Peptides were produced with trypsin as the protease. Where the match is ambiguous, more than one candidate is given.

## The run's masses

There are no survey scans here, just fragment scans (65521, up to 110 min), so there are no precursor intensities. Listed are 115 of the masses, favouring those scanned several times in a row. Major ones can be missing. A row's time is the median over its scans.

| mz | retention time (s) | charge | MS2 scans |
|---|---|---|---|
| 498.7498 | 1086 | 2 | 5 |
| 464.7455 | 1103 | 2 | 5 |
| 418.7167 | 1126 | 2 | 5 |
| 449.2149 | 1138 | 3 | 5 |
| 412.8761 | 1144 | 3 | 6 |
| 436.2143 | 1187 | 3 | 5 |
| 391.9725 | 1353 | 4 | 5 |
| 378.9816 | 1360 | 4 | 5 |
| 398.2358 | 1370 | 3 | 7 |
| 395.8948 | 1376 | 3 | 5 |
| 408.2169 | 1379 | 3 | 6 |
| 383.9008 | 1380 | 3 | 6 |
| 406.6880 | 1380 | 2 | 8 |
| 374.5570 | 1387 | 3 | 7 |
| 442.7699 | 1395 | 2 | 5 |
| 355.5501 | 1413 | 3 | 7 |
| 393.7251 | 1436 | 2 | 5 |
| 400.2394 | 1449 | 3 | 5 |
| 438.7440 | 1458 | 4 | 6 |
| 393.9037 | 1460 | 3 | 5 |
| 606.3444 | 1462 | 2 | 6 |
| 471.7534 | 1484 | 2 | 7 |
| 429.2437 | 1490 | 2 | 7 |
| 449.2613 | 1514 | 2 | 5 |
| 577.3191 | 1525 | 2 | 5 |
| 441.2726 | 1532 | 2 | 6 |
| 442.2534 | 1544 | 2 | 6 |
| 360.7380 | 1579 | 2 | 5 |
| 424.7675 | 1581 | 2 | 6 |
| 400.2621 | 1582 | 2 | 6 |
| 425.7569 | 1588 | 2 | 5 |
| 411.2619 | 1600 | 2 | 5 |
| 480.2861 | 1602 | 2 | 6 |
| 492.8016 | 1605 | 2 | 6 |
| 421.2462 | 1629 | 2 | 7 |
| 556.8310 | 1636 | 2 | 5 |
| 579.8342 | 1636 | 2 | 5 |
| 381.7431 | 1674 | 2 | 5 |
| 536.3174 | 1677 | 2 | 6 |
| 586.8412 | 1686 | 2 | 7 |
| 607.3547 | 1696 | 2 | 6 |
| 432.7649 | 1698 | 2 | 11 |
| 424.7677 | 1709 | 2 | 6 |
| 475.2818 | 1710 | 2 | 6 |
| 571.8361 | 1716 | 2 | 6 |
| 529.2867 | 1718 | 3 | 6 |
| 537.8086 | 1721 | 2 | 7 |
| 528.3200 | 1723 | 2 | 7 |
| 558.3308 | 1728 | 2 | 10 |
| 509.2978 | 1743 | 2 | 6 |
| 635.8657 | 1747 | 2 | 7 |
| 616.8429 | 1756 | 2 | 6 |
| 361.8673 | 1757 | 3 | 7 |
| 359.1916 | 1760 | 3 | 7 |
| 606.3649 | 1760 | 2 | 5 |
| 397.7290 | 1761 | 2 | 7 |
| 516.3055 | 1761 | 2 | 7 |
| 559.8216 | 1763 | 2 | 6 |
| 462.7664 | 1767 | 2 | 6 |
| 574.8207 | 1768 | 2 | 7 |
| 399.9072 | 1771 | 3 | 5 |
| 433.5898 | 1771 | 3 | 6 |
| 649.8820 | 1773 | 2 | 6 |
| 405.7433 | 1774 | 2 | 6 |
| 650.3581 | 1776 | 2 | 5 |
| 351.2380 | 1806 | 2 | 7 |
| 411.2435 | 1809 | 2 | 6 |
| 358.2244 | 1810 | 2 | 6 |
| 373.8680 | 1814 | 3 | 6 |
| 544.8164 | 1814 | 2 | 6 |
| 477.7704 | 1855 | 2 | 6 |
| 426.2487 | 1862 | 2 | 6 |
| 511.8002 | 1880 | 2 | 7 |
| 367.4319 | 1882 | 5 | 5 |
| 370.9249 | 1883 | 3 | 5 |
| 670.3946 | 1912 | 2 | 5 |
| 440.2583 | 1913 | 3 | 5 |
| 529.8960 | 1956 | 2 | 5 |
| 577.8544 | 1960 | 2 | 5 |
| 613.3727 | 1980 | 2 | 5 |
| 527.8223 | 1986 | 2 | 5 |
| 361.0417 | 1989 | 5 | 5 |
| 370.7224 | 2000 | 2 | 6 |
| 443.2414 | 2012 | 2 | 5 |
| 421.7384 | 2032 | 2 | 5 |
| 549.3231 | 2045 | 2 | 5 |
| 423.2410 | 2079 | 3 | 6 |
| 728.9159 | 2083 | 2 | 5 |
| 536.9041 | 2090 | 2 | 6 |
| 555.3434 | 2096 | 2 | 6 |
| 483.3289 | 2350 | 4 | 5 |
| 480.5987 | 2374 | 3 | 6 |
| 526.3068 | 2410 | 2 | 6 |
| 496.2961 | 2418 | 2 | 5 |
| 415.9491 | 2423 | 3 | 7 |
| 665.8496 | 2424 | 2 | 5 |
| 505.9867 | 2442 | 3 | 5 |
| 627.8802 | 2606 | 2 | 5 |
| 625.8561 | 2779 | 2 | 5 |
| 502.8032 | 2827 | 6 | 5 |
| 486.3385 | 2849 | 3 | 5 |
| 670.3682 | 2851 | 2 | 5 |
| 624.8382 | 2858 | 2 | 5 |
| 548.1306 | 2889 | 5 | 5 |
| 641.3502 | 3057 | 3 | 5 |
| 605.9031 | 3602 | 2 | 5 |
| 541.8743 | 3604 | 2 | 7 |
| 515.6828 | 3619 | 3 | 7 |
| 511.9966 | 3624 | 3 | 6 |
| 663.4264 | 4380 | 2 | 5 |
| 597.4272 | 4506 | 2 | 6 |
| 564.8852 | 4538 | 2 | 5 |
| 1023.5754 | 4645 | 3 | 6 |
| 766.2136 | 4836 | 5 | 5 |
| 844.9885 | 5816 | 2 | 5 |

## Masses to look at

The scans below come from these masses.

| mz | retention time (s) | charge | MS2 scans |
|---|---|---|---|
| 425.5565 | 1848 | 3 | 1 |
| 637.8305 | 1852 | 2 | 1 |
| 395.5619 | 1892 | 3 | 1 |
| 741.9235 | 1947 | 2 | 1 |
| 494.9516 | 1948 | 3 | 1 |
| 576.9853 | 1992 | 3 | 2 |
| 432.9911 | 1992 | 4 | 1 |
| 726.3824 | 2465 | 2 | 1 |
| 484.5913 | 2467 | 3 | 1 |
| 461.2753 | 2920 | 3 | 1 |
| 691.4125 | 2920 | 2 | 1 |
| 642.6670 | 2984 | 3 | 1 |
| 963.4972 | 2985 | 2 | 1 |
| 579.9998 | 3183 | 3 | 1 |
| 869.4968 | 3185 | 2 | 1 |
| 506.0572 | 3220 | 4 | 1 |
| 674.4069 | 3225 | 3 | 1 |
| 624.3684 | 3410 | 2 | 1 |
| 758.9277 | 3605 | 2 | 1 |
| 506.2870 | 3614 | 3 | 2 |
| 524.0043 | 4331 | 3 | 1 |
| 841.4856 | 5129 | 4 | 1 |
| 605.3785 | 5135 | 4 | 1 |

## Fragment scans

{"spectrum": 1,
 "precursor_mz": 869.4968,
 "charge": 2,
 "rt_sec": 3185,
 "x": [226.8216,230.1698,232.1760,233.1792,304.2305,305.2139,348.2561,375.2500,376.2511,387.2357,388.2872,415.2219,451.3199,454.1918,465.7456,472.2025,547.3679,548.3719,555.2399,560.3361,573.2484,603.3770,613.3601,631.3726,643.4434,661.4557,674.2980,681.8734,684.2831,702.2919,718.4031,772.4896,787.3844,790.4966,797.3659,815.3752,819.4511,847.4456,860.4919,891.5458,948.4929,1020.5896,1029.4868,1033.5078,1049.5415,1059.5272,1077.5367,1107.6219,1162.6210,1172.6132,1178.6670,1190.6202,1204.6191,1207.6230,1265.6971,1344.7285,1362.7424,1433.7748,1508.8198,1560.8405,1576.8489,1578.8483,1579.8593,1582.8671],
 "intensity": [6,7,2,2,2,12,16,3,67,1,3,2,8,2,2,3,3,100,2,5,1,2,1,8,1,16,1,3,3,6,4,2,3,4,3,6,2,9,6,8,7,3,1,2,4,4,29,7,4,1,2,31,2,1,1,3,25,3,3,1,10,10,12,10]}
Leading candidate: [+304.2071]-APSASETELPK[+304.2071]
How sure: 99%
Marked peaks: intact tag 305.21, a1 348.26, b1 376.25, y1 451.32, int PSASE 472.20, y2 548.37, b3 560.34, int PSASET 573.25, a4 603.38, b4-H2O 613.36, b4 631.37, y3-H2O 643.44, y3 661.46, y10++ 681.87, b5 718.40, y4-H2O 772.49, y4 790.50, a6 819.45, b6 847.45, prec-H2O++ 860.49, y5 891.55, b7 948.49, y6 1020.59, a8 1049.54, b8-H2O 1059.53, b8 1077.54, y7 1107.62, a9 1162.62, b9-H2O 1172.61, y8 1178.67, b9 1190.62, y9 1265.70, y10-H2O 1344.73, y10 1362.74

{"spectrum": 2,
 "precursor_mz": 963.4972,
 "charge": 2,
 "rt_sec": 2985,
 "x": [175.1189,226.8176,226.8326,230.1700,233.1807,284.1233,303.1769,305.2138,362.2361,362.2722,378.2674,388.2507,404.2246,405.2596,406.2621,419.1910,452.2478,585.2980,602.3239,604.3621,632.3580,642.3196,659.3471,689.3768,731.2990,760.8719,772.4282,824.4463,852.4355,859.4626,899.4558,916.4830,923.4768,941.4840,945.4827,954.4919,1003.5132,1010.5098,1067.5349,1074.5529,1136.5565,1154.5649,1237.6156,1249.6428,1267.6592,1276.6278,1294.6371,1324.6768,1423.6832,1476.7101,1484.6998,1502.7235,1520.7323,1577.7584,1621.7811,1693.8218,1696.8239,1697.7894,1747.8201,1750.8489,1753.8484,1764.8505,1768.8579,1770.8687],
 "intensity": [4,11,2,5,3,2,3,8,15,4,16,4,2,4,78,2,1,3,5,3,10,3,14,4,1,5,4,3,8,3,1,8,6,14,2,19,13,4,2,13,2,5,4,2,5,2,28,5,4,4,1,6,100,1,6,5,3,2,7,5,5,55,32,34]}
Leading candidate: [+304.2071]-TPEGYASGSLGPTTAGR
How sure: 99%
Marked peaks: y1 175.12, int PEG 284.12, y3 303.18, intact tag 305.21, a1 378.27, y4 404.22, b1 406.26, y6-NH3 585.30, y6 602.32, a3 604.36, b3 632.36, y7-NH3 642.32, y7 659.35, b4 689.38, y16++ 760.87, y8 772.43, a5 824.45, b5 852.44, y9 859.46, y10-NH3 899.46, y10 916.48, b6 923.48, prec-H2O++ 954.49, y11 1003.51, b7 1010.51, b8 1067.53, y12 1074.55, b9-H2O 1136.56, b9 1154.56, y13 1237.62, b10-H2O 1249.64, b10 1267.66, y14-H2O 1276.63, y14 1294.64, b11 1324.68, y15 1423.68, y16-H2O 1502.72, y16 1520.73

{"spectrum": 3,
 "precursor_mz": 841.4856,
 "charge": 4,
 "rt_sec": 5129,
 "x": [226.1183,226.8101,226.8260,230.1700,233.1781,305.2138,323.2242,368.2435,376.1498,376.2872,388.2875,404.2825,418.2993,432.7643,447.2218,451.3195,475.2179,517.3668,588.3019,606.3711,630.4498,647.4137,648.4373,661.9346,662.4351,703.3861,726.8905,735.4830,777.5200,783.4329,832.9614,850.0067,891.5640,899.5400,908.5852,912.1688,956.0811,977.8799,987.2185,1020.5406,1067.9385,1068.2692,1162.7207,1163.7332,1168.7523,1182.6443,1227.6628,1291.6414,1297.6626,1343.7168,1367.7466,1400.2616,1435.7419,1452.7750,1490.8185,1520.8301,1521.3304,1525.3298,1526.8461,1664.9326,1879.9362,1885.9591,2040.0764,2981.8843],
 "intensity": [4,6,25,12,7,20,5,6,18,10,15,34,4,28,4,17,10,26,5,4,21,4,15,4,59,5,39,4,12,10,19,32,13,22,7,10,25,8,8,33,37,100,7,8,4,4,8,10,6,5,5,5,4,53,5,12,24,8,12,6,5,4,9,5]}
Leading candidate: [+304.2071]-VILFNK[+304.2071]PYDVLPQFTDEAGRK[+304.2071]
How sure: 99%
Marked peaks: int PQ 226.12, intact tag 305.21, y4++ 368.24, int PYD 376.15, a1 376.29, b1 404.28, y5++ 432.76, y1 451.32, int PYDV 475.22, b2 517.37, int PYDVL 588.30, b3 630.45, y3-NH3 647.41, b6++ 662.44, y10++ 726.89, y4 735.48, b4 777.52, y11++ 783.43, y12++ 832.96, b9++ 850.01, b5 891.56, b10++ 899.54, b11++ 956.08, y20+++ 987.22, y15++ 1020.54, y8 1227.66, y10-NH3 1435.74, y10 1452.78, y12 1664.93, y15 2040.08

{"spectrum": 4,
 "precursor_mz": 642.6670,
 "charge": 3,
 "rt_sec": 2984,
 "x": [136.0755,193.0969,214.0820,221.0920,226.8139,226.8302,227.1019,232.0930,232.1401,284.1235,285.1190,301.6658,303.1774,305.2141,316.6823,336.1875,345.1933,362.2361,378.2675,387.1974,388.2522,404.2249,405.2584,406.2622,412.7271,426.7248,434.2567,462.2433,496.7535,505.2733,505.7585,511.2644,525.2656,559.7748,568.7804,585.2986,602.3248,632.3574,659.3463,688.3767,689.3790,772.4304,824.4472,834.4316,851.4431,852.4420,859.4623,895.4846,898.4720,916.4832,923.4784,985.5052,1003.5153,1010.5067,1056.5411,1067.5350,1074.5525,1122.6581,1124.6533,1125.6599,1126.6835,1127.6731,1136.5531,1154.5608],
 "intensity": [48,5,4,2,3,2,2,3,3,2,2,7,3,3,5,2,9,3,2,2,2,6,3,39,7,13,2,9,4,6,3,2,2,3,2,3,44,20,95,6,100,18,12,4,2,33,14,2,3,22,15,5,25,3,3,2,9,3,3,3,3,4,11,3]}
Same neutral mass as scan 2, at another charge and at about the same time. Shared peaks include scan 2's y4, y6, y7, y8, y9, y10, y11 and y12.
Leading candidate: [+304.2071]-TPEGYASGSLGPTTAGR
How sure: 99%
Marked peaks: immonium Y 136.08, int GY-CO 193.10, int SGS-H2O 214.08, int GY 221.09, int PE 227.10, int SGS 232.09, y2 232.14, int PEG 284.12, y6++ 301.67, y3 303.18, intact tag 305.21, a1 378.27, y4-NH3 387.20, y4 404.22, b1 406.26, y5 505.27, y6-NH3 585.30, y6 602.32, b3 632.36, y7 659.35, b4 689.38, y8 772.43, a5 824.45, b5-H2O 834.43, b5 852.44, y9 859.46, a6 895.48, y10-H2O 898.47, y10 916.48, b6 923.48, y11-H2O 985.51, y11 1003.52, b7 1010.51, y12-H2O 1056.54, b8 1067.54, y12 1074.55, b9-H2O 1136.55, b9 1154.56

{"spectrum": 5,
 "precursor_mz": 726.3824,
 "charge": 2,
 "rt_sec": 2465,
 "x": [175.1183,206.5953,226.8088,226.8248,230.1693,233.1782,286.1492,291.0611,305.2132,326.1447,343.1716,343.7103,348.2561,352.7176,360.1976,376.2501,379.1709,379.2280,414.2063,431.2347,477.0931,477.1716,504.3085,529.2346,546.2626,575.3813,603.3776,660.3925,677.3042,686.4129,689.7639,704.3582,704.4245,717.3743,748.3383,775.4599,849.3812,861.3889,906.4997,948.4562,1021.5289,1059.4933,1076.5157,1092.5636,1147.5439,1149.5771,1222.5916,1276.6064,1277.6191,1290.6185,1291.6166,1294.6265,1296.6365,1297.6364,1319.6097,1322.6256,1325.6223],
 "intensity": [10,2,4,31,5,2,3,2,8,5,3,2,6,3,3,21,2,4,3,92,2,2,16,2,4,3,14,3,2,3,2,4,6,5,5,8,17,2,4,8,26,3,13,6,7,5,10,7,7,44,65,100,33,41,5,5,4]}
Leading candidate: [+304.2071]-AQVTAMDAGQR
How sure: 99%
Marked peaks: y1 175.12, y2-NH3 286.15, intact tag 305.21, y3-NH3 343.17, a1 348.26, y3 360.20, b1 376.25, y4-NH3 414.21, y4 431.23, b2 504.31, y5-NH3 529.23, y5 546.26, a3 575.38, b3 603.38, y6 677.30, b4-H2O 686.41, b4 704.42, prec-H2O++ 717.37, y7 748.34, b5 775.46, y8 849.38, b6 906.50, y9 948.46, b7 1021.53, y10-NH3 1059.49, y10 1076.52, b8 1092.56, b9 1149.58

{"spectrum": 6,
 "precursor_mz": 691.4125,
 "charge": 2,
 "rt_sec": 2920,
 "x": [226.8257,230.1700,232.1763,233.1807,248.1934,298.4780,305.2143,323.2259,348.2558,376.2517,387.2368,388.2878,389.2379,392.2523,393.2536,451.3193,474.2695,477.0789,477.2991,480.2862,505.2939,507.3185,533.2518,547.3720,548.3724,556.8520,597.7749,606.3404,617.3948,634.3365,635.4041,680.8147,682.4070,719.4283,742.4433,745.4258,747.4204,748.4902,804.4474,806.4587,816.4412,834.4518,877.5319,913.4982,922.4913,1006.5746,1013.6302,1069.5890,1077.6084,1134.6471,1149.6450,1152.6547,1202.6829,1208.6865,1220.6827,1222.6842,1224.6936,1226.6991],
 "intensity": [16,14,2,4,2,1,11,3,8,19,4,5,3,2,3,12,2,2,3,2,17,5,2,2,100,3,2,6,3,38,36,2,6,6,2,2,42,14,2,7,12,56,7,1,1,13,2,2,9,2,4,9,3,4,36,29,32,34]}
Leading candidate: [+304.2071]-AEELSPK[+304.2071]
How sure: 99%
Marked peaks: intact tag 305.21, a1 348.26, b1 376.25, y1 451.32, a2 477.30, b2 505.29, y2 548.37, a3 606.34, y3-H2O 617.39, b3 634.34, y3 635.40, prec-H2O++ 682.41, a4 719.43, b4 747.42, y4 748.49, a5 806.46, b5-H2O 816.44, b5 834.45, y5 877.53, b6-H2O 913.50, y6 1006.57

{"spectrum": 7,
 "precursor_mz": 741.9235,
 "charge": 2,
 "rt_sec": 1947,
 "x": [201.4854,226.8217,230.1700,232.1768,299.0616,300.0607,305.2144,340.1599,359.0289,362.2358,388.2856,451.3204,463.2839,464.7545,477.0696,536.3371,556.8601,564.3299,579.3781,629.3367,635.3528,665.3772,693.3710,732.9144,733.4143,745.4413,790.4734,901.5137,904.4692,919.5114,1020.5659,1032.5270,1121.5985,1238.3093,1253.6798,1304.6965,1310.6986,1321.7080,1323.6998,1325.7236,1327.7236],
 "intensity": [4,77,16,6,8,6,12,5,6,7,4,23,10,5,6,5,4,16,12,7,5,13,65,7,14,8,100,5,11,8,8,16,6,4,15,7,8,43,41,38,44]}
Leading candidate: [+304.2071]-GTTEPNQK[+304.2071]
How sure: 99%
Marked peaks: intact tag 305.21, int PNQ 340.16, b1 362.24, y1 451.32, b2 463.28, a3 536.34, b3 564.33, y2 579.38, a4 665.38, b4 693.37, prec-H2O++ 732.91, prec-NH3++ 733.41, y4 790.47, y5-H2O 901.51, b6 904.47, y5 919.51, y6 1020.57, b7 1032.53

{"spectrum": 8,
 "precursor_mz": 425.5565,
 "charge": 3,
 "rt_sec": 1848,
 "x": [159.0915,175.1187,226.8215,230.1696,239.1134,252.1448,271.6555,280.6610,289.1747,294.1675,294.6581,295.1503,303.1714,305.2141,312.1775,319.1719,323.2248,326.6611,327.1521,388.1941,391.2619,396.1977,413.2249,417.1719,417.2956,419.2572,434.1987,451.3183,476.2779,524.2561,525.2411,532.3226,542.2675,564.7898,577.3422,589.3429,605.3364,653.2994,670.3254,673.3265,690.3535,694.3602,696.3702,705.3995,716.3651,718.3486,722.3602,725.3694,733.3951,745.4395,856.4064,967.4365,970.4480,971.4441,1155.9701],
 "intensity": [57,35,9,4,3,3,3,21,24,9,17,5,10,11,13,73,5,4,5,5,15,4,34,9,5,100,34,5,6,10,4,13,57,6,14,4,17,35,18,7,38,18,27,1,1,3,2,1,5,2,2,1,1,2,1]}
Leading candidate: [+304.2071]-NWQETHR
How sure: 99%
Marked peaks: immonium W 159.09, y1 175.12, int TH 239.11, y2-H2O 294.17, y2-NH3 295.15, intact tag 305.21, y2 312.18, y5-H2O++ 326.66, y5-NH3++ 327.15, a1 391.26, y3-NH3 396.20, y3 413.22, b1 419.26, y4-H2O 524.26, y4-NH3 525.24, y4 542.27, a2 577.34, b2 605.34, y5-NH3 653.30, y5 670.33, a3 705.40, b3-NH3 716.37, b3 733.40, y6 856.41

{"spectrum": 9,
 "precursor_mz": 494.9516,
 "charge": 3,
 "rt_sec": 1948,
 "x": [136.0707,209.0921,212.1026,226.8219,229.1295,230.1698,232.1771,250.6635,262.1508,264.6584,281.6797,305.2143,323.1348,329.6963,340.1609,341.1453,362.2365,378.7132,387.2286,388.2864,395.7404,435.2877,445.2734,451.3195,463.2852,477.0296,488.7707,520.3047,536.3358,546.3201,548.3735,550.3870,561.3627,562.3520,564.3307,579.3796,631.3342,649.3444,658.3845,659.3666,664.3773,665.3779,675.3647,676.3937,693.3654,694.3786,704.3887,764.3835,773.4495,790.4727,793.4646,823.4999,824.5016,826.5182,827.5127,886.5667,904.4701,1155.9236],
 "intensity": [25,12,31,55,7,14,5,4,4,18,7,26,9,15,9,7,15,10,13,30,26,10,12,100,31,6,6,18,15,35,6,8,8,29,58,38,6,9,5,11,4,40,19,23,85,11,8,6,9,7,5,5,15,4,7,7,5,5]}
The same neutral mass as scan 7, at another charge and at about the same time. The peaks in common include scan 7's b1, b2, b3, b6, y1, y2 and y4.
Leading candidate: [+304.2071]-GTTEPNQK[+304.2071]
How sure: 99%
Marked peaks: int PN 212.10, y2-NH3++ 281.68, intact tag 305.21, int EPN-H2O 323.13, int PNQ 340.16, int EPN 341.15, b1 362.24, y4-NH3++ 387.23, y4++ 395.74, a2 435.29, b2-H2O 445.27, y1 451.32, b2 463.29, a3 536.34, b3-H2O 546.32, y2-NH3 562.35, b3 564.33, y2 579.38, b4-H2O 675.36, y3-NH3 676.39, y4-NH3 773.45, y4 790.47, b6 904.47

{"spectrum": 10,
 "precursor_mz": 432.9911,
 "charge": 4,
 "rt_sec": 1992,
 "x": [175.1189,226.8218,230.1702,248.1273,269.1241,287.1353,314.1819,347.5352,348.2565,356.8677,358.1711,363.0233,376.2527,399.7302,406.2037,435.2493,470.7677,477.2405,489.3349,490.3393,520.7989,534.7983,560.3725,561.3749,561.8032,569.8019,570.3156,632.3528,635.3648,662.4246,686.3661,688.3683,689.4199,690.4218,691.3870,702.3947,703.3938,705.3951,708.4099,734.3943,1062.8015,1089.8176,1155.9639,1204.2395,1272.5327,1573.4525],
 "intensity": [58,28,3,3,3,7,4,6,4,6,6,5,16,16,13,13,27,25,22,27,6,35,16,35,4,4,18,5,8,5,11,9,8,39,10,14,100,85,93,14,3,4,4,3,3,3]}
Leading candidate: [+304.2071]-RAEHAAQALASGSR
How sure: 98%
Marked peaks: y1 175.12, b6+++ 314.18, b7+++ 356.87, b4++ 399.73, y4 406.20, b5++ 435.25, b6++ 470.77, y5 477.24, b7++ 534.80, b8-NH3++ 561.80, b8++ 570.32, b12++ 734.39

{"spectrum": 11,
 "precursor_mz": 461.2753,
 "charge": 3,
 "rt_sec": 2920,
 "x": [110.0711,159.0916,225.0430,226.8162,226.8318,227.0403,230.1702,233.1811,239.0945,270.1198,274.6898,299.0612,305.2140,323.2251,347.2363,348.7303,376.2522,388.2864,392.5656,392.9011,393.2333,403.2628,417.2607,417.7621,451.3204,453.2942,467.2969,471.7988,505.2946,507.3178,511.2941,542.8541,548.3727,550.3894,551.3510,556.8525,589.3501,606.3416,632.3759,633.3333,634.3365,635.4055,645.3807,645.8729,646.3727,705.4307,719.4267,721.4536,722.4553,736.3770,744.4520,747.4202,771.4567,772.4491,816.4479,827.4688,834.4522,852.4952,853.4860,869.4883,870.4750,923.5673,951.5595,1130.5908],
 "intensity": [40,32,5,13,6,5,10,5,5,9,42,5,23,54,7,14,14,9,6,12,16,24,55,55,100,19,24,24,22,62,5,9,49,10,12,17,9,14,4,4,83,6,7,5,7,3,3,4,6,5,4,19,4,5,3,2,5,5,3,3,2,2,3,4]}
Same neutral mass as scan 6, at another charge and at about the same time. Recurring here: that scan's b1, b2, b3, b4, b5, y1, y2 and y3.
Leading candidate: [+304.2071]-AEELSPK[+304.2071]
How sure: 98%
Marked peaks: y2++ 274.69, intact tag 305.21, b1 376.25, y1 451.32, b2 505.29, y2 548.37, a3 606.34, b3 634.34, y3 635.41, a4 719.43, b4 747.42, b5-H2O 816.45, b5 834.45

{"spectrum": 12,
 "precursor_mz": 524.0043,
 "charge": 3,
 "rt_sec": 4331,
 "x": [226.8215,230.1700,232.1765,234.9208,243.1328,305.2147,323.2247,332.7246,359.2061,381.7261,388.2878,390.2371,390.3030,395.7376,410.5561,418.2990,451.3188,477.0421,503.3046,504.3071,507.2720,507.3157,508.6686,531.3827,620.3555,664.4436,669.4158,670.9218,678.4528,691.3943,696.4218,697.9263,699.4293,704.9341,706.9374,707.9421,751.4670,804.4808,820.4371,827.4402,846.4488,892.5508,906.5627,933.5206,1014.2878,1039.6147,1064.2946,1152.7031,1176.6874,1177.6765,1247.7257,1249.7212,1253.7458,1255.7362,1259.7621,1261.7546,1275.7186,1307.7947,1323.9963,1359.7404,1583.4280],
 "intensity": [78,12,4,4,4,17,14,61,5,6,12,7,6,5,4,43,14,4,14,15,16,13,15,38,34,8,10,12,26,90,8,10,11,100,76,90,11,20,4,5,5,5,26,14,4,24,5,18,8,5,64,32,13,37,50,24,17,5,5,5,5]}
Leading candidate: [+304.2071]-LIFIDK[+304.2071]GR
How sure: 98%
Marked peaks: intact tag 305.21, y3++ 332.72, y4-NH3++ 381.73, y4++ 390.24, a1 390.30, b1 418.30, b2 531.38, y3 664.44, b3 678.45, y5 892.55, b5 906.56, y6 1039.61, y7 1152.70

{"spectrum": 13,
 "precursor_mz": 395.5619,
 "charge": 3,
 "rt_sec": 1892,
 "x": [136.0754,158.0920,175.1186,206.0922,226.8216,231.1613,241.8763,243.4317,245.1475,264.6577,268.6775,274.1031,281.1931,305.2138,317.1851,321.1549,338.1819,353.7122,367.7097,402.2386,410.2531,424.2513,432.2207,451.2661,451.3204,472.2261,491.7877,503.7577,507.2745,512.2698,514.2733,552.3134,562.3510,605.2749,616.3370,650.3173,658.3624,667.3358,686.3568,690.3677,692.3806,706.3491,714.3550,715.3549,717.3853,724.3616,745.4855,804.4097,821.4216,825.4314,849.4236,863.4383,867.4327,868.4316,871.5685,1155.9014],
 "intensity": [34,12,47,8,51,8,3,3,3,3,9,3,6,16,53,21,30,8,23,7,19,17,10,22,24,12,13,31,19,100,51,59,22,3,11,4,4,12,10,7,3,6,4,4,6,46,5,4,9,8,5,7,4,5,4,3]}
Leading candidate: [+304.2071]-RGDTLYR
How sure: 99%
Marked peaks: immonium Y 136.08, y1-NH3 158.09, y1 175.12, b1++ 231.16, int GDT 274.10, intact tag 305.21, b3++ 317.19, y2-NH3 321.15, y2 338.18, b4++ 367.71, b5++ 424.25, y3 451.27, y4 552.31, b3-NH3 616.34, y5-NH3 650.32, y5 667.34, y6-H2O 706.35, b4-NH3 717.39, y6 724.36

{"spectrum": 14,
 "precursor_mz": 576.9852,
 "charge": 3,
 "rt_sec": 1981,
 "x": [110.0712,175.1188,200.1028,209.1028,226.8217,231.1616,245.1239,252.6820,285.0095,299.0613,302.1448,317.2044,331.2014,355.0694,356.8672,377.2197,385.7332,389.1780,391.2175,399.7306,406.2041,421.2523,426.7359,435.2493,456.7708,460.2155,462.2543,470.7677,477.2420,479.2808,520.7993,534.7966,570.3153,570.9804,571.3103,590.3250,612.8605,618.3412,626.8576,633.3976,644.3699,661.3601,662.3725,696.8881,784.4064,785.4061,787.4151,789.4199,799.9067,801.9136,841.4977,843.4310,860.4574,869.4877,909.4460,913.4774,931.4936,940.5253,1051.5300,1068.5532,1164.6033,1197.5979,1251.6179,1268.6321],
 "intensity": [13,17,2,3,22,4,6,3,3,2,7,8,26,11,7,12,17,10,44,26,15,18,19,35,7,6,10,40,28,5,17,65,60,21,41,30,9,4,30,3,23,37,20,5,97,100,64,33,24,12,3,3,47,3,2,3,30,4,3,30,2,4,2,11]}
Same neutral mass as scan 10, at another charge and at about the same time. The peaks in common include that scan's b4++, b5++, b6++, b7++, b8++, y1, y4 and y5.
Leading candidate: [+304.2071]-RAEHAAQALASGSR
How sure: 99%
Marked peaks: immonium H 110.07, y1 175.12, int AQ 200.10, int HA 209.10, b1++ 231.16, y2-NH3 245.12, y3-NH3 302.14, b3++ 331.20, y4-NH3 389.18, b4-NH3++ 391.22, b4++ 399.73, y4 406.20, b5-NH3++ 426.74, b5++ 435.25, y5-NH3 460.22, b6-NH3++ 462.25, b6++ 470.77, y5 477.24, b7++ 534.80, b8++ 570.32, prec-H2O+++ 570.98, prec-NH3+++ 571.31, y6 590.33, b9-NH3++ 618.34, b9++ 626.86, a3 633.40, b3-NH3 644.37, y7 661.36, b10++ 662.37, b11-H2O++ 696.89, y8 789.42, a5 841.50, y9-NH3 843.43, y9 860.46, b5 869.49, y10-H2O 913.48, y10 931.49, b6 940.53, y11-NH3 1051.53, y11 1068.55, y12 1197.60, y13-NH3 1251.62, y13 1268.63

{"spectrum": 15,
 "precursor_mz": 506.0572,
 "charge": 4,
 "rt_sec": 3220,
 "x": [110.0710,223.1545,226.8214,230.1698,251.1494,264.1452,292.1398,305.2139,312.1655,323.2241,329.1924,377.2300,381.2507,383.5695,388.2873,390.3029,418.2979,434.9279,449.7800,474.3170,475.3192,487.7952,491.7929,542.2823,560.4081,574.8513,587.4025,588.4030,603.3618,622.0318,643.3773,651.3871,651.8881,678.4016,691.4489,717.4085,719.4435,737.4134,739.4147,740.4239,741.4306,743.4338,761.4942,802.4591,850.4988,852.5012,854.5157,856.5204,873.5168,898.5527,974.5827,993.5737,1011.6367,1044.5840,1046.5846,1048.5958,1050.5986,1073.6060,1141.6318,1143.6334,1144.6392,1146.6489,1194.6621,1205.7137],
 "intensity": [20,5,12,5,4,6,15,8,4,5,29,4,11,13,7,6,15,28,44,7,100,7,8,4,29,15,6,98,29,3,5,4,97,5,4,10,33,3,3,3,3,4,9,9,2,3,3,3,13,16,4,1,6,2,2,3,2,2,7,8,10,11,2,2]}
Leading candidate: [+304.2071]-IGIMPGHIHK[+304.2071]PGR
How sure: 99%
Marked peaks: immonium H 110.07, int HI-CO 223.15, int HI 251.15, int PGH 292.14, intact tag 305.21, y3-NH3 312.17, y3 329.19, y4++ 381.25, y7+++ 383.57, a1 390.30, b1 418.30, y9+++ 434.93, y5++ 449.78, b2 475.32, int PGHIH 542.28, a3 560.41, y7++ 574.85, b3 588.40, y8++ 603.36, y9-NH3++ 643.38, y9++ 651.89, a4 691.45, y10++ 717.41, b4 719.44, y4 761.49, y12++ 802.46, b6 873.52, y5 898.55, int PGHIHK[+304.2071] 974.58, y6 1011.64, y8 1205.71

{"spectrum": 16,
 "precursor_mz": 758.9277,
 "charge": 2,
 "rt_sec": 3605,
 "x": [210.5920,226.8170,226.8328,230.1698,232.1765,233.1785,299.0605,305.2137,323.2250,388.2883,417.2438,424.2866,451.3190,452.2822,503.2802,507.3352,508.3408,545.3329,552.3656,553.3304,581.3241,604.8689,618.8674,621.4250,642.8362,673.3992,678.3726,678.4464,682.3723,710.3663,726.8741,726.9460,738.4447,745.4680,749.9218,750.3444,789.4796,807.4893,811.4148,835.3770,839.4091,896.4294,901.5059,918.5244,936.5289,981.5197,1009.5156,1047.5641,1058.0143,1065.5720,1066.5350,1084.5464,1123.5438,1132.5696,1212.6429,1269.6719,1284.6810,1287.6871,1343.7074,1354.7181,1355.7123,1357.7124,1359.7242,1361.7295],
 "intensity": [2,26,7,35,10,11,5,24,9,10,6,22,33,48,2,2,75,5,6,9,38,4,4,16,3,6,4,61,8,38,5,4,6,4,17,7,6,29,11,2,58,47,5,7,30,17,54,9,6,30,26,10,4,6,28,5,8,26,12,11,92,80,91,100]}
Leading candidate: [+304.2071]-FEEEGLGK[+304.2071]
How sure: 99%
Marked peaks: intact tag 305.21, a1 424.29, y1 451.32, b1 452.28, y2 508.34, a2 553.33, b2 581.32, y3 621.43, y4 678.45, a3 682.37, b3 710.37, prec-H2O++ 749.92, y5-H2O 789.48, y5 807.49, a4 811.41, b4 839.41, b5 896.43, y6-H2O 918.52, y6 936.53, a6 981.52, b6 1009.52, y7-H2O 1047.56, y7 1065.57, b7 1066.54

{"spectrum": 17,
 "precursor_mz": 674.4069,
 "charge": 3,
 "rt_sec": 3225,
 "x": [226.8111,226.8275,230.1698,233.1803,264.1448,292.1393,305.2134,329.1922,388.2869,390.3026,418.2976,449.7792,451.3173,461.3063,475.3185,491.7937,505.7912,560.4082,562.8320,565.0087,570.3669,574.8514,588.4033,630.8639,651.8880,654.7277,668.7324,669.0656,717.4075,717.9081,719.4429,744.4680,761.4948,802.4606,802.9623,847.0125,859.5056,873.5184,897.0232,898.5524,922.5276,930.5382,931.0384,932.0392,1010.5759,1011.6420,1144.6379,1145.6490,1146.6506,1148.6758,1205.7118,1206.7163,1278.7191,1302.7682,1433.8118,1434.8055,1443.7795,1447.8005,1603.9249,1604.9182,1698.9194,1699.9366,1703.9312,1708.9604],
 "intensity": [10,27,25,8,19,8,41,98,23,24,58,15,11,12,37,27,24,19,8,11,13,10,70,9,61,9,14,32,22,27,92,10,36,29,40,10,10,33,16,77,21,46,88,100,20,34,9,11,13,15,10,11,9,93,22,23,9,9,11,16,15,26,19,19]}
The same neutral mass as scan 15, in a different charge state and at about the same time. Recurring here: that scan's y5, y5++, y6, y7++, y8, y9++, y10++ and y12++.
Leading candidate: [+304.2071]-IGIMPGHIHK[+304.2071]PGR
How sure: 99%
Marked peaks: int PGH 292.14, intact tag 305.21, y3 329.19, a1 390.30, b1 418.30, y5++ 449.78, b2 475.32, b7++ 505.79, a3 560.41, int HK[+304.2071] 570.37, y7++ 574.85, b3 588.40, b9++ 630.86, y9++ 651.89, prec-NH3+++ 668.73, prec-NH3+++ isotope 669.07, y10++ 717.41, y10++ isotope 717.91, b4 719.44, y4-NH3 744.47, y4 761.49, y12++ 802.46, y12++ isotope 802.96, b10++ 847.01, b6 873.52, y5 898.55, b7 1010.58, y6 1011.64, y8 1205.71, y8 isotope 1206.72, y9 1302.77, y10 1433.81, y10 isotope 1434.81, y12 1603.92, y12 isotope 1604.92

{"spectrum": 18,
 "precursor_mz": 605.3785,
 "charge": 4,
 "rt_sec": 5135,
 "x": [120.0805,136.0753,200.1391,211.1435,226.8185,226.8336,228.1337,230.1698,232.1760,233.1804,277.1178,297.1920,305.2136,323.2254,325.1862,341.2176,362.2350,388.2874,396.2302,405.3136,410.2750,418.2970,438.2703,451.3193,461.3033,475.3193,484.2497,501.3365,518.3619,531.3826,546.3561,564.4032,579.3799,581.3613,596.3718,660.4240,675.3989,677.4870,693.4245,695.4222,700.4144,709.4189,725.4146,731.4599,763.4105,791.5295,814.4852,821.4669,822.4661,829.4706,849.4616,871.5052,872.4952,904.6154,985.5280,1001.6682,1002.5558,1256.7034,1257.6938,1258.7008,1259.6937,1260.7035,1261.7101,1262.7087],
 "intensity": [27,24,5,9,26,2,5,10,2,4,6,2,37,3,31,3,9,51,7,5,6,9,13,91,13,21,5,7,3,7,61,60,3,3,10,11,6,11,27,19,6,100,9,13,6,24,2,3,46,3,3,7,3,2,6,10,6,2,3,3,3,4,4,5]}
Leading candidate: [+304.2071]-GLAFEYK[+304.2071]PINLLK[+304.2071]
How sure: 99%
Marked peaks: immonium F 120.08, immonium Y 136.08, int IN-CO 200.14, int PI 211.14, int IN 228.13, int FE 277.12, intact tag 305.21, int PIN 325.19, int INL 341.22, b1 362.24, int PINL 438.27, y1 451.32, b2 475.32, y6++ 501.34, a3 518.36, b3 546.36, y2 564.40, int YK[+304.2071] 596.37, y3 677.49, b4 693.42, b7-H2O++ 700.41, b7++ 709.42, int EYK[+304.2071] 725.41, y4 791.53, b9++ 814.49, b5 822.47, b10++ 871.51, y5 904.62, b6 985.53, y6 1001.67

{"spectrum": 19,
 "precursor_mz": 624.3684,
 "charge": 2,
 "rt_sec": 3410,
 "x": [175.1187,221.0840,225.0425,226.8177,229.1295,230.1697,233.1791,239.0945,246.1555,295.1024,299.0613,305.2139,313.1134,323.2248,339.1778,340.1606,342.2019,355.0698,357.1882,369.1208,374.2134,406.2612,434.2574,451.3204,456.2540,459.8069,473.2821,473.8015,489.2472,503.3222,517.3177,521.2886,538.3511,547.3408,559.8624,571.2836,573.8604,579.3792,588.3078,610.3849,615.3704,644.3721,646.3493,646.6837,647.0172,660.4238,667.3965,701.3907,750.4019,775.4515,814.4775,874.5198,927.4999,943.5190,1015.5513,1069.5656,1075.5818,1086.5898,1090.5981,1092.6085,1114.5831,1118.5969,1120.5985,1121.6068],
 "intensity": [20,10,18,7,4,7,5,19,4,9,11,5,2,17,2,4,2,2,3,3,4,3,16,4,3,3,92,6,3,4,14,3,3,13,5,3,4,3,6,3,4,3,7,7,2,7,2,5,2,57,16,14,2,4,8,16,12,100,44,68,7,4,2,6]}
Leading candidate: [+304.2071]-EILDVQAR
How sure: 95%
Marked peaks: y1 175.12, y2-NH3 229.13, y2 246.16, intact tag 305.21, int ILD 342.20, y3-NH3 357.19, y3 374.21, a1 406.26, b1 434.26, y4-NH3 456.25, y4 473.28, b2 547.34, y5-NH3 571.28, y5 588.31, b3 660.42, y6 701.39, b4 775.45, y7 814.48, b5 874.52

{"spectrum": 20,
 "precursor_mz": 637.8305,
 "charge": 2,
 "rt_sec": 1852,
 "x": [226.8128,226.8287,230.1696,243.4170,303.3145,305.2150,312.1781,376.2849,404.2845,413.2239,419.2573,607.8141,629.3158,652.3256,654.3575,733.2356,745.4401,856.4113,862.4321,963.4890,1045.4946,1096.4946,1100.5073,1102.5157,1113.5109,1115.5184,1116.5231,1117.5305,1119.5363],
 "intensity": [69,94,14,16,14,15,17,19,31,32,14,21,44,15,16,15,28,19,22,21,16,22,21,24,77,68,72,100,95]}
Same neutral mass as scan 8, in a different charge state and at about the same time. Shared peaks include that scan's b1, y2, y3 and y6.
Leading candidate: [+304.2071]-NWQETHR
How sure: 90%
Marked peaks: intact tag 305.22, y2 312.18, y3 413.22, b1 419.26, prec-NH3++ 629.32, y5-H2O 652.33, y6 856.41, b4 862.43, b5 963.49

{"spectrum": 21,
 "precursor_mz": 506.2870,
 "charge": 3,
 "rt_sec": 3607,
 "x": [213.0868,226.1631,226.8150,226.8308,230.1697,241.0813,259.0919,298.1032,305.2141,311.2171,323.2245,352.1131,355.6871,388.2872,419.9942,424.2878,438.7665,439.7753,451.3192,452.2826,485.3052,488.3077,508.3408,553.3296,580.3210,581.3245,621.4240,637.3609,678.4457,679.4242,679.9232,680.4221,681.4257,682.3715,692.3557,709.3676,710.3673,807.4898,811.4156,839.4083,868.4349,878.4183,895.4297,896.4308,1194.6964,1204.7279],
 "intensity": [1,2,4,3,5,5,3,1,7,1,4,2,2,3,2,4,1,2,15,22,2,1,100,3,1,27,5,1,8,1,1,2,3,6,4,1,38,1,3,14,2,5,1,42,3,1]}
Same neutral mass as scan 16, at another charge and at about the same time. Shared peaks include that scan's b3, b4, b5, y1, y2, y3, y4 and y5.
Leading candidate: [+304.2071]-FEEEGLGK[+304.2071]
How sure: 99%
Marked peaks: y1++ 226.16, int EE-H2O 241.08, int EE 259.09, intact tag 305.21, y3++ 311.22, a1 424.29, y1 451.32, b1 452.28, y2 508.34, a2 553.33, b2 581.32, y3 621.42, y4 678.45, a3 682.37, b3-H2O 692.36, b3 710.37, y5 807.49, a4 811.42, b4 839.41, a5 868.43, b5-H2O 878.42, b5 896.43

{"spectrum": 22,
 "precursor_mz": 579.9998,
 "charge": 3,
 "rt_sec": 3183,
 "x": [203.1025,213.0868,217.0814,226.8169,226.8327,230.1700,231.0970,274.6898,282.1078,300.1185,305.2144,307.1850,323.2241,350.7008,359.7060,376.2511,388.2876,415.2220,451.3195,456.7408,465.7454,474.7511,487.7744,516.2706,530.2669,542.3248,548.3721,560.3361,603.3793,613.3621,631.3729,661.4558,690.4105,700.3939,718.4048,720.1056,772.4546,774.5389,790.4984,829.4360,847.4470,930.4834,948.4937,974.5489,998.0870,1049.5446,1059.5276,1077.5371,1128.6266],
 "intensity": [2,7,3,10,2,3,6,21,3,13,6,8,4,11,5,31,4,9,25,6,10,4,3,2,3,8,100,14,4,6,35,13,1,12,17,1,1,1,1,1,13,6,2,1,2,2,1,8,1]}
Same neutral mass as scan 1, at another charge and at about the same time. Recurring here: scan 1's b5, b6, b7, b8, y1, y2, y3 and y4.
Leading candidate: [+304.2071]-APSASETELPK[+304.2071]
How sure: 99%
Marked peaks: int ET-CO 203.10, int ET-H2O 213.09, int SE 217.08, int ET 231.10, y2++ 274.69, intact tag 305.21, b1 376.25, y1 451.32, b3-H2O 542.32, y2 548.37, b3 560.34, a4 603.38, b4-H2O 613.36, b4 631.37, y3 661.46, a5 690.41, b5-H2O 700.39, b5 718.40, y4 790.50, b6-H2O 829.44, b6 847.45, b7-H2O 930.48, b7 948.49, a8 1049.54, b8-H2O 1059.53, b8 1077.54

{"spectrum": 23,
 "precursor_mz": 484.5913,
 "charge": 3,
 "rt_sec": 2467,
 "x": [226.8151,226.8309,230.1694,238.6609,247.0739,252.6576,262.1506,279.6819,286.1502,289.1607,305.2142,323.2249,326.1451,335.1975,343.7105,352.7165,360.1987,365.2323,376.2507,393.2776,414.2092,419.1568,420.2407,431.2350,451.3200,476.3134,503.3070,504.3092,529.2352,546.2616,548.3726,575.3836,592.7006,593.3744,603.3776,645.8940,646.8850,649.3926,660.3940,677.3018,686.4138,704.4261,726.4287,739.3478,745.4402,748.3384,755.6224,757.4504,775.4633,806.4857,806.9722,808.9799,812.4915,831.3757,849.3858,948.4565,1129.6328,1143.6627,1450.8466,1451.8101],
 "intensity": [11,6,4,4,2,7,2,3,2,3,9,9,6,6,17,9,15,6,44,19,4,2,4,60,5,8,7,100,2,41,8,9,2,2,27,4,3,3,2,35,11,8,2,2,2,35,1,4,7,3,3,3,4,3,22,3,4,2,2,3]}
Same neutral mass as scan 5, at another charge and at about the same time. Shared peaks include that scan's b5, y3, y4, y5, y6, y7, y8 and y9.
Leading candidate: [+304.2071]-AQVTAMDAGQR
How sure: 99%
Marked peaks: int MD 247.07, y2-NH3 286.15, intact tag 305.21, y3 360.20, b1 376.25, y4-NH3 414.21, int TAMD 419.16, y4 431.24, a2 476.31, b2 504.31, y5-NH3 529.24, y5 546.26, a3 575.38, b3 603.38, y6 677.30, b4-H2O 686.41, b4 704.43, y7 748.34, b5-H2O 757.45, b5 775.46, y8-H2O 831.38, y8 849.39, y9 948.46

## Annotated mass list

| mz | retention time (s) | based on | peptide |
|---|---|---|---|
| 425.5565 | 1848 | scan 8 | [+304.2071]-NWQETHR |
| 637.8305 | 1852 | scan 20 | [+304.2071]-NWQETHR |
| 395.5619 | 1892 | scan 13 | [+304.2071]-RGDTLYR |
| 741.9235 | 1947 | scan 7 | [+304.2071]-GTTEPNQK[+304.2071] |
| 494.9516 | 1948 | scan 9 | [+304.2071]-GTTEPNQK[+304.2071] |
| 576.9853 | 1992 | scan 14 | [+304.2071]-RAEHAAQALASGSR |
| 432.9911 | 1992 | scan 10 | [+304.2071]-RAEHAAQALASGSR |
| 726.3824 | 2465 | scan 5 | [+304.2071]-AQVTAMDAGQR |
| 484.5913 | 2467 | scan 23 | [+304.2071]-AQVTAMDAGQR |
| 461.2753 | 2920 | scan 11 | [+304.2071]-AEELSPK[+304.2071] |
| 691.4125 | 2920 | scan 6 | [+304.2071]-AEELSPK[+304.2071] |
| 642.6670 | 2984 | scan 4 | [+304.2071]-TPEGYASGSLGPTTAGR |
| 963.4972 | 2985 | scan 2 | [+304.2071]-TPEGYASGSLGPTTAGR |
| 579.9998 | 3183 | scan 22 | [+304.2071]-APSASETELPK[+304.2071] |
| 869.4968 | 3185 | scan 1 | [+304.2071]-APSASETELPK[+304.2071] |
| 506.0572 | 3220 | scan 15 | [+304.2071]-IGIMPGHIHK[+304.2071]PGR |
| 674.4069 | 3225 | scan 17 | [+304.2071]-IGIMPGHIHK[+304.2071]PGR |
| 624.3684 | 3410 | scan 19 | [+304.2071]-EILDVQAR |
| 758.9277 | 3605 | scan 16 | [+304.2071]-FEEEGLGK[+304.2071] |
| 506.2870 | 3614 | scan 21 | [+304.2071]-FEEEGLGK[+304.2071] |
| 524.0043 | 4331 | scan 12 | [+304.2071]-LIFIDK[+304.2071]GR |
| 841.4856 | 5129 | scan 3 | [+304.2071]-VILFNK[+304.2071]PYDVLPQFTDEAGRK[+304.2071] |
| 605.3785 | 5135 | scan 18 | [+304.2071]-GLAFEYK[+304.2071]PINLLK[+304.2071] |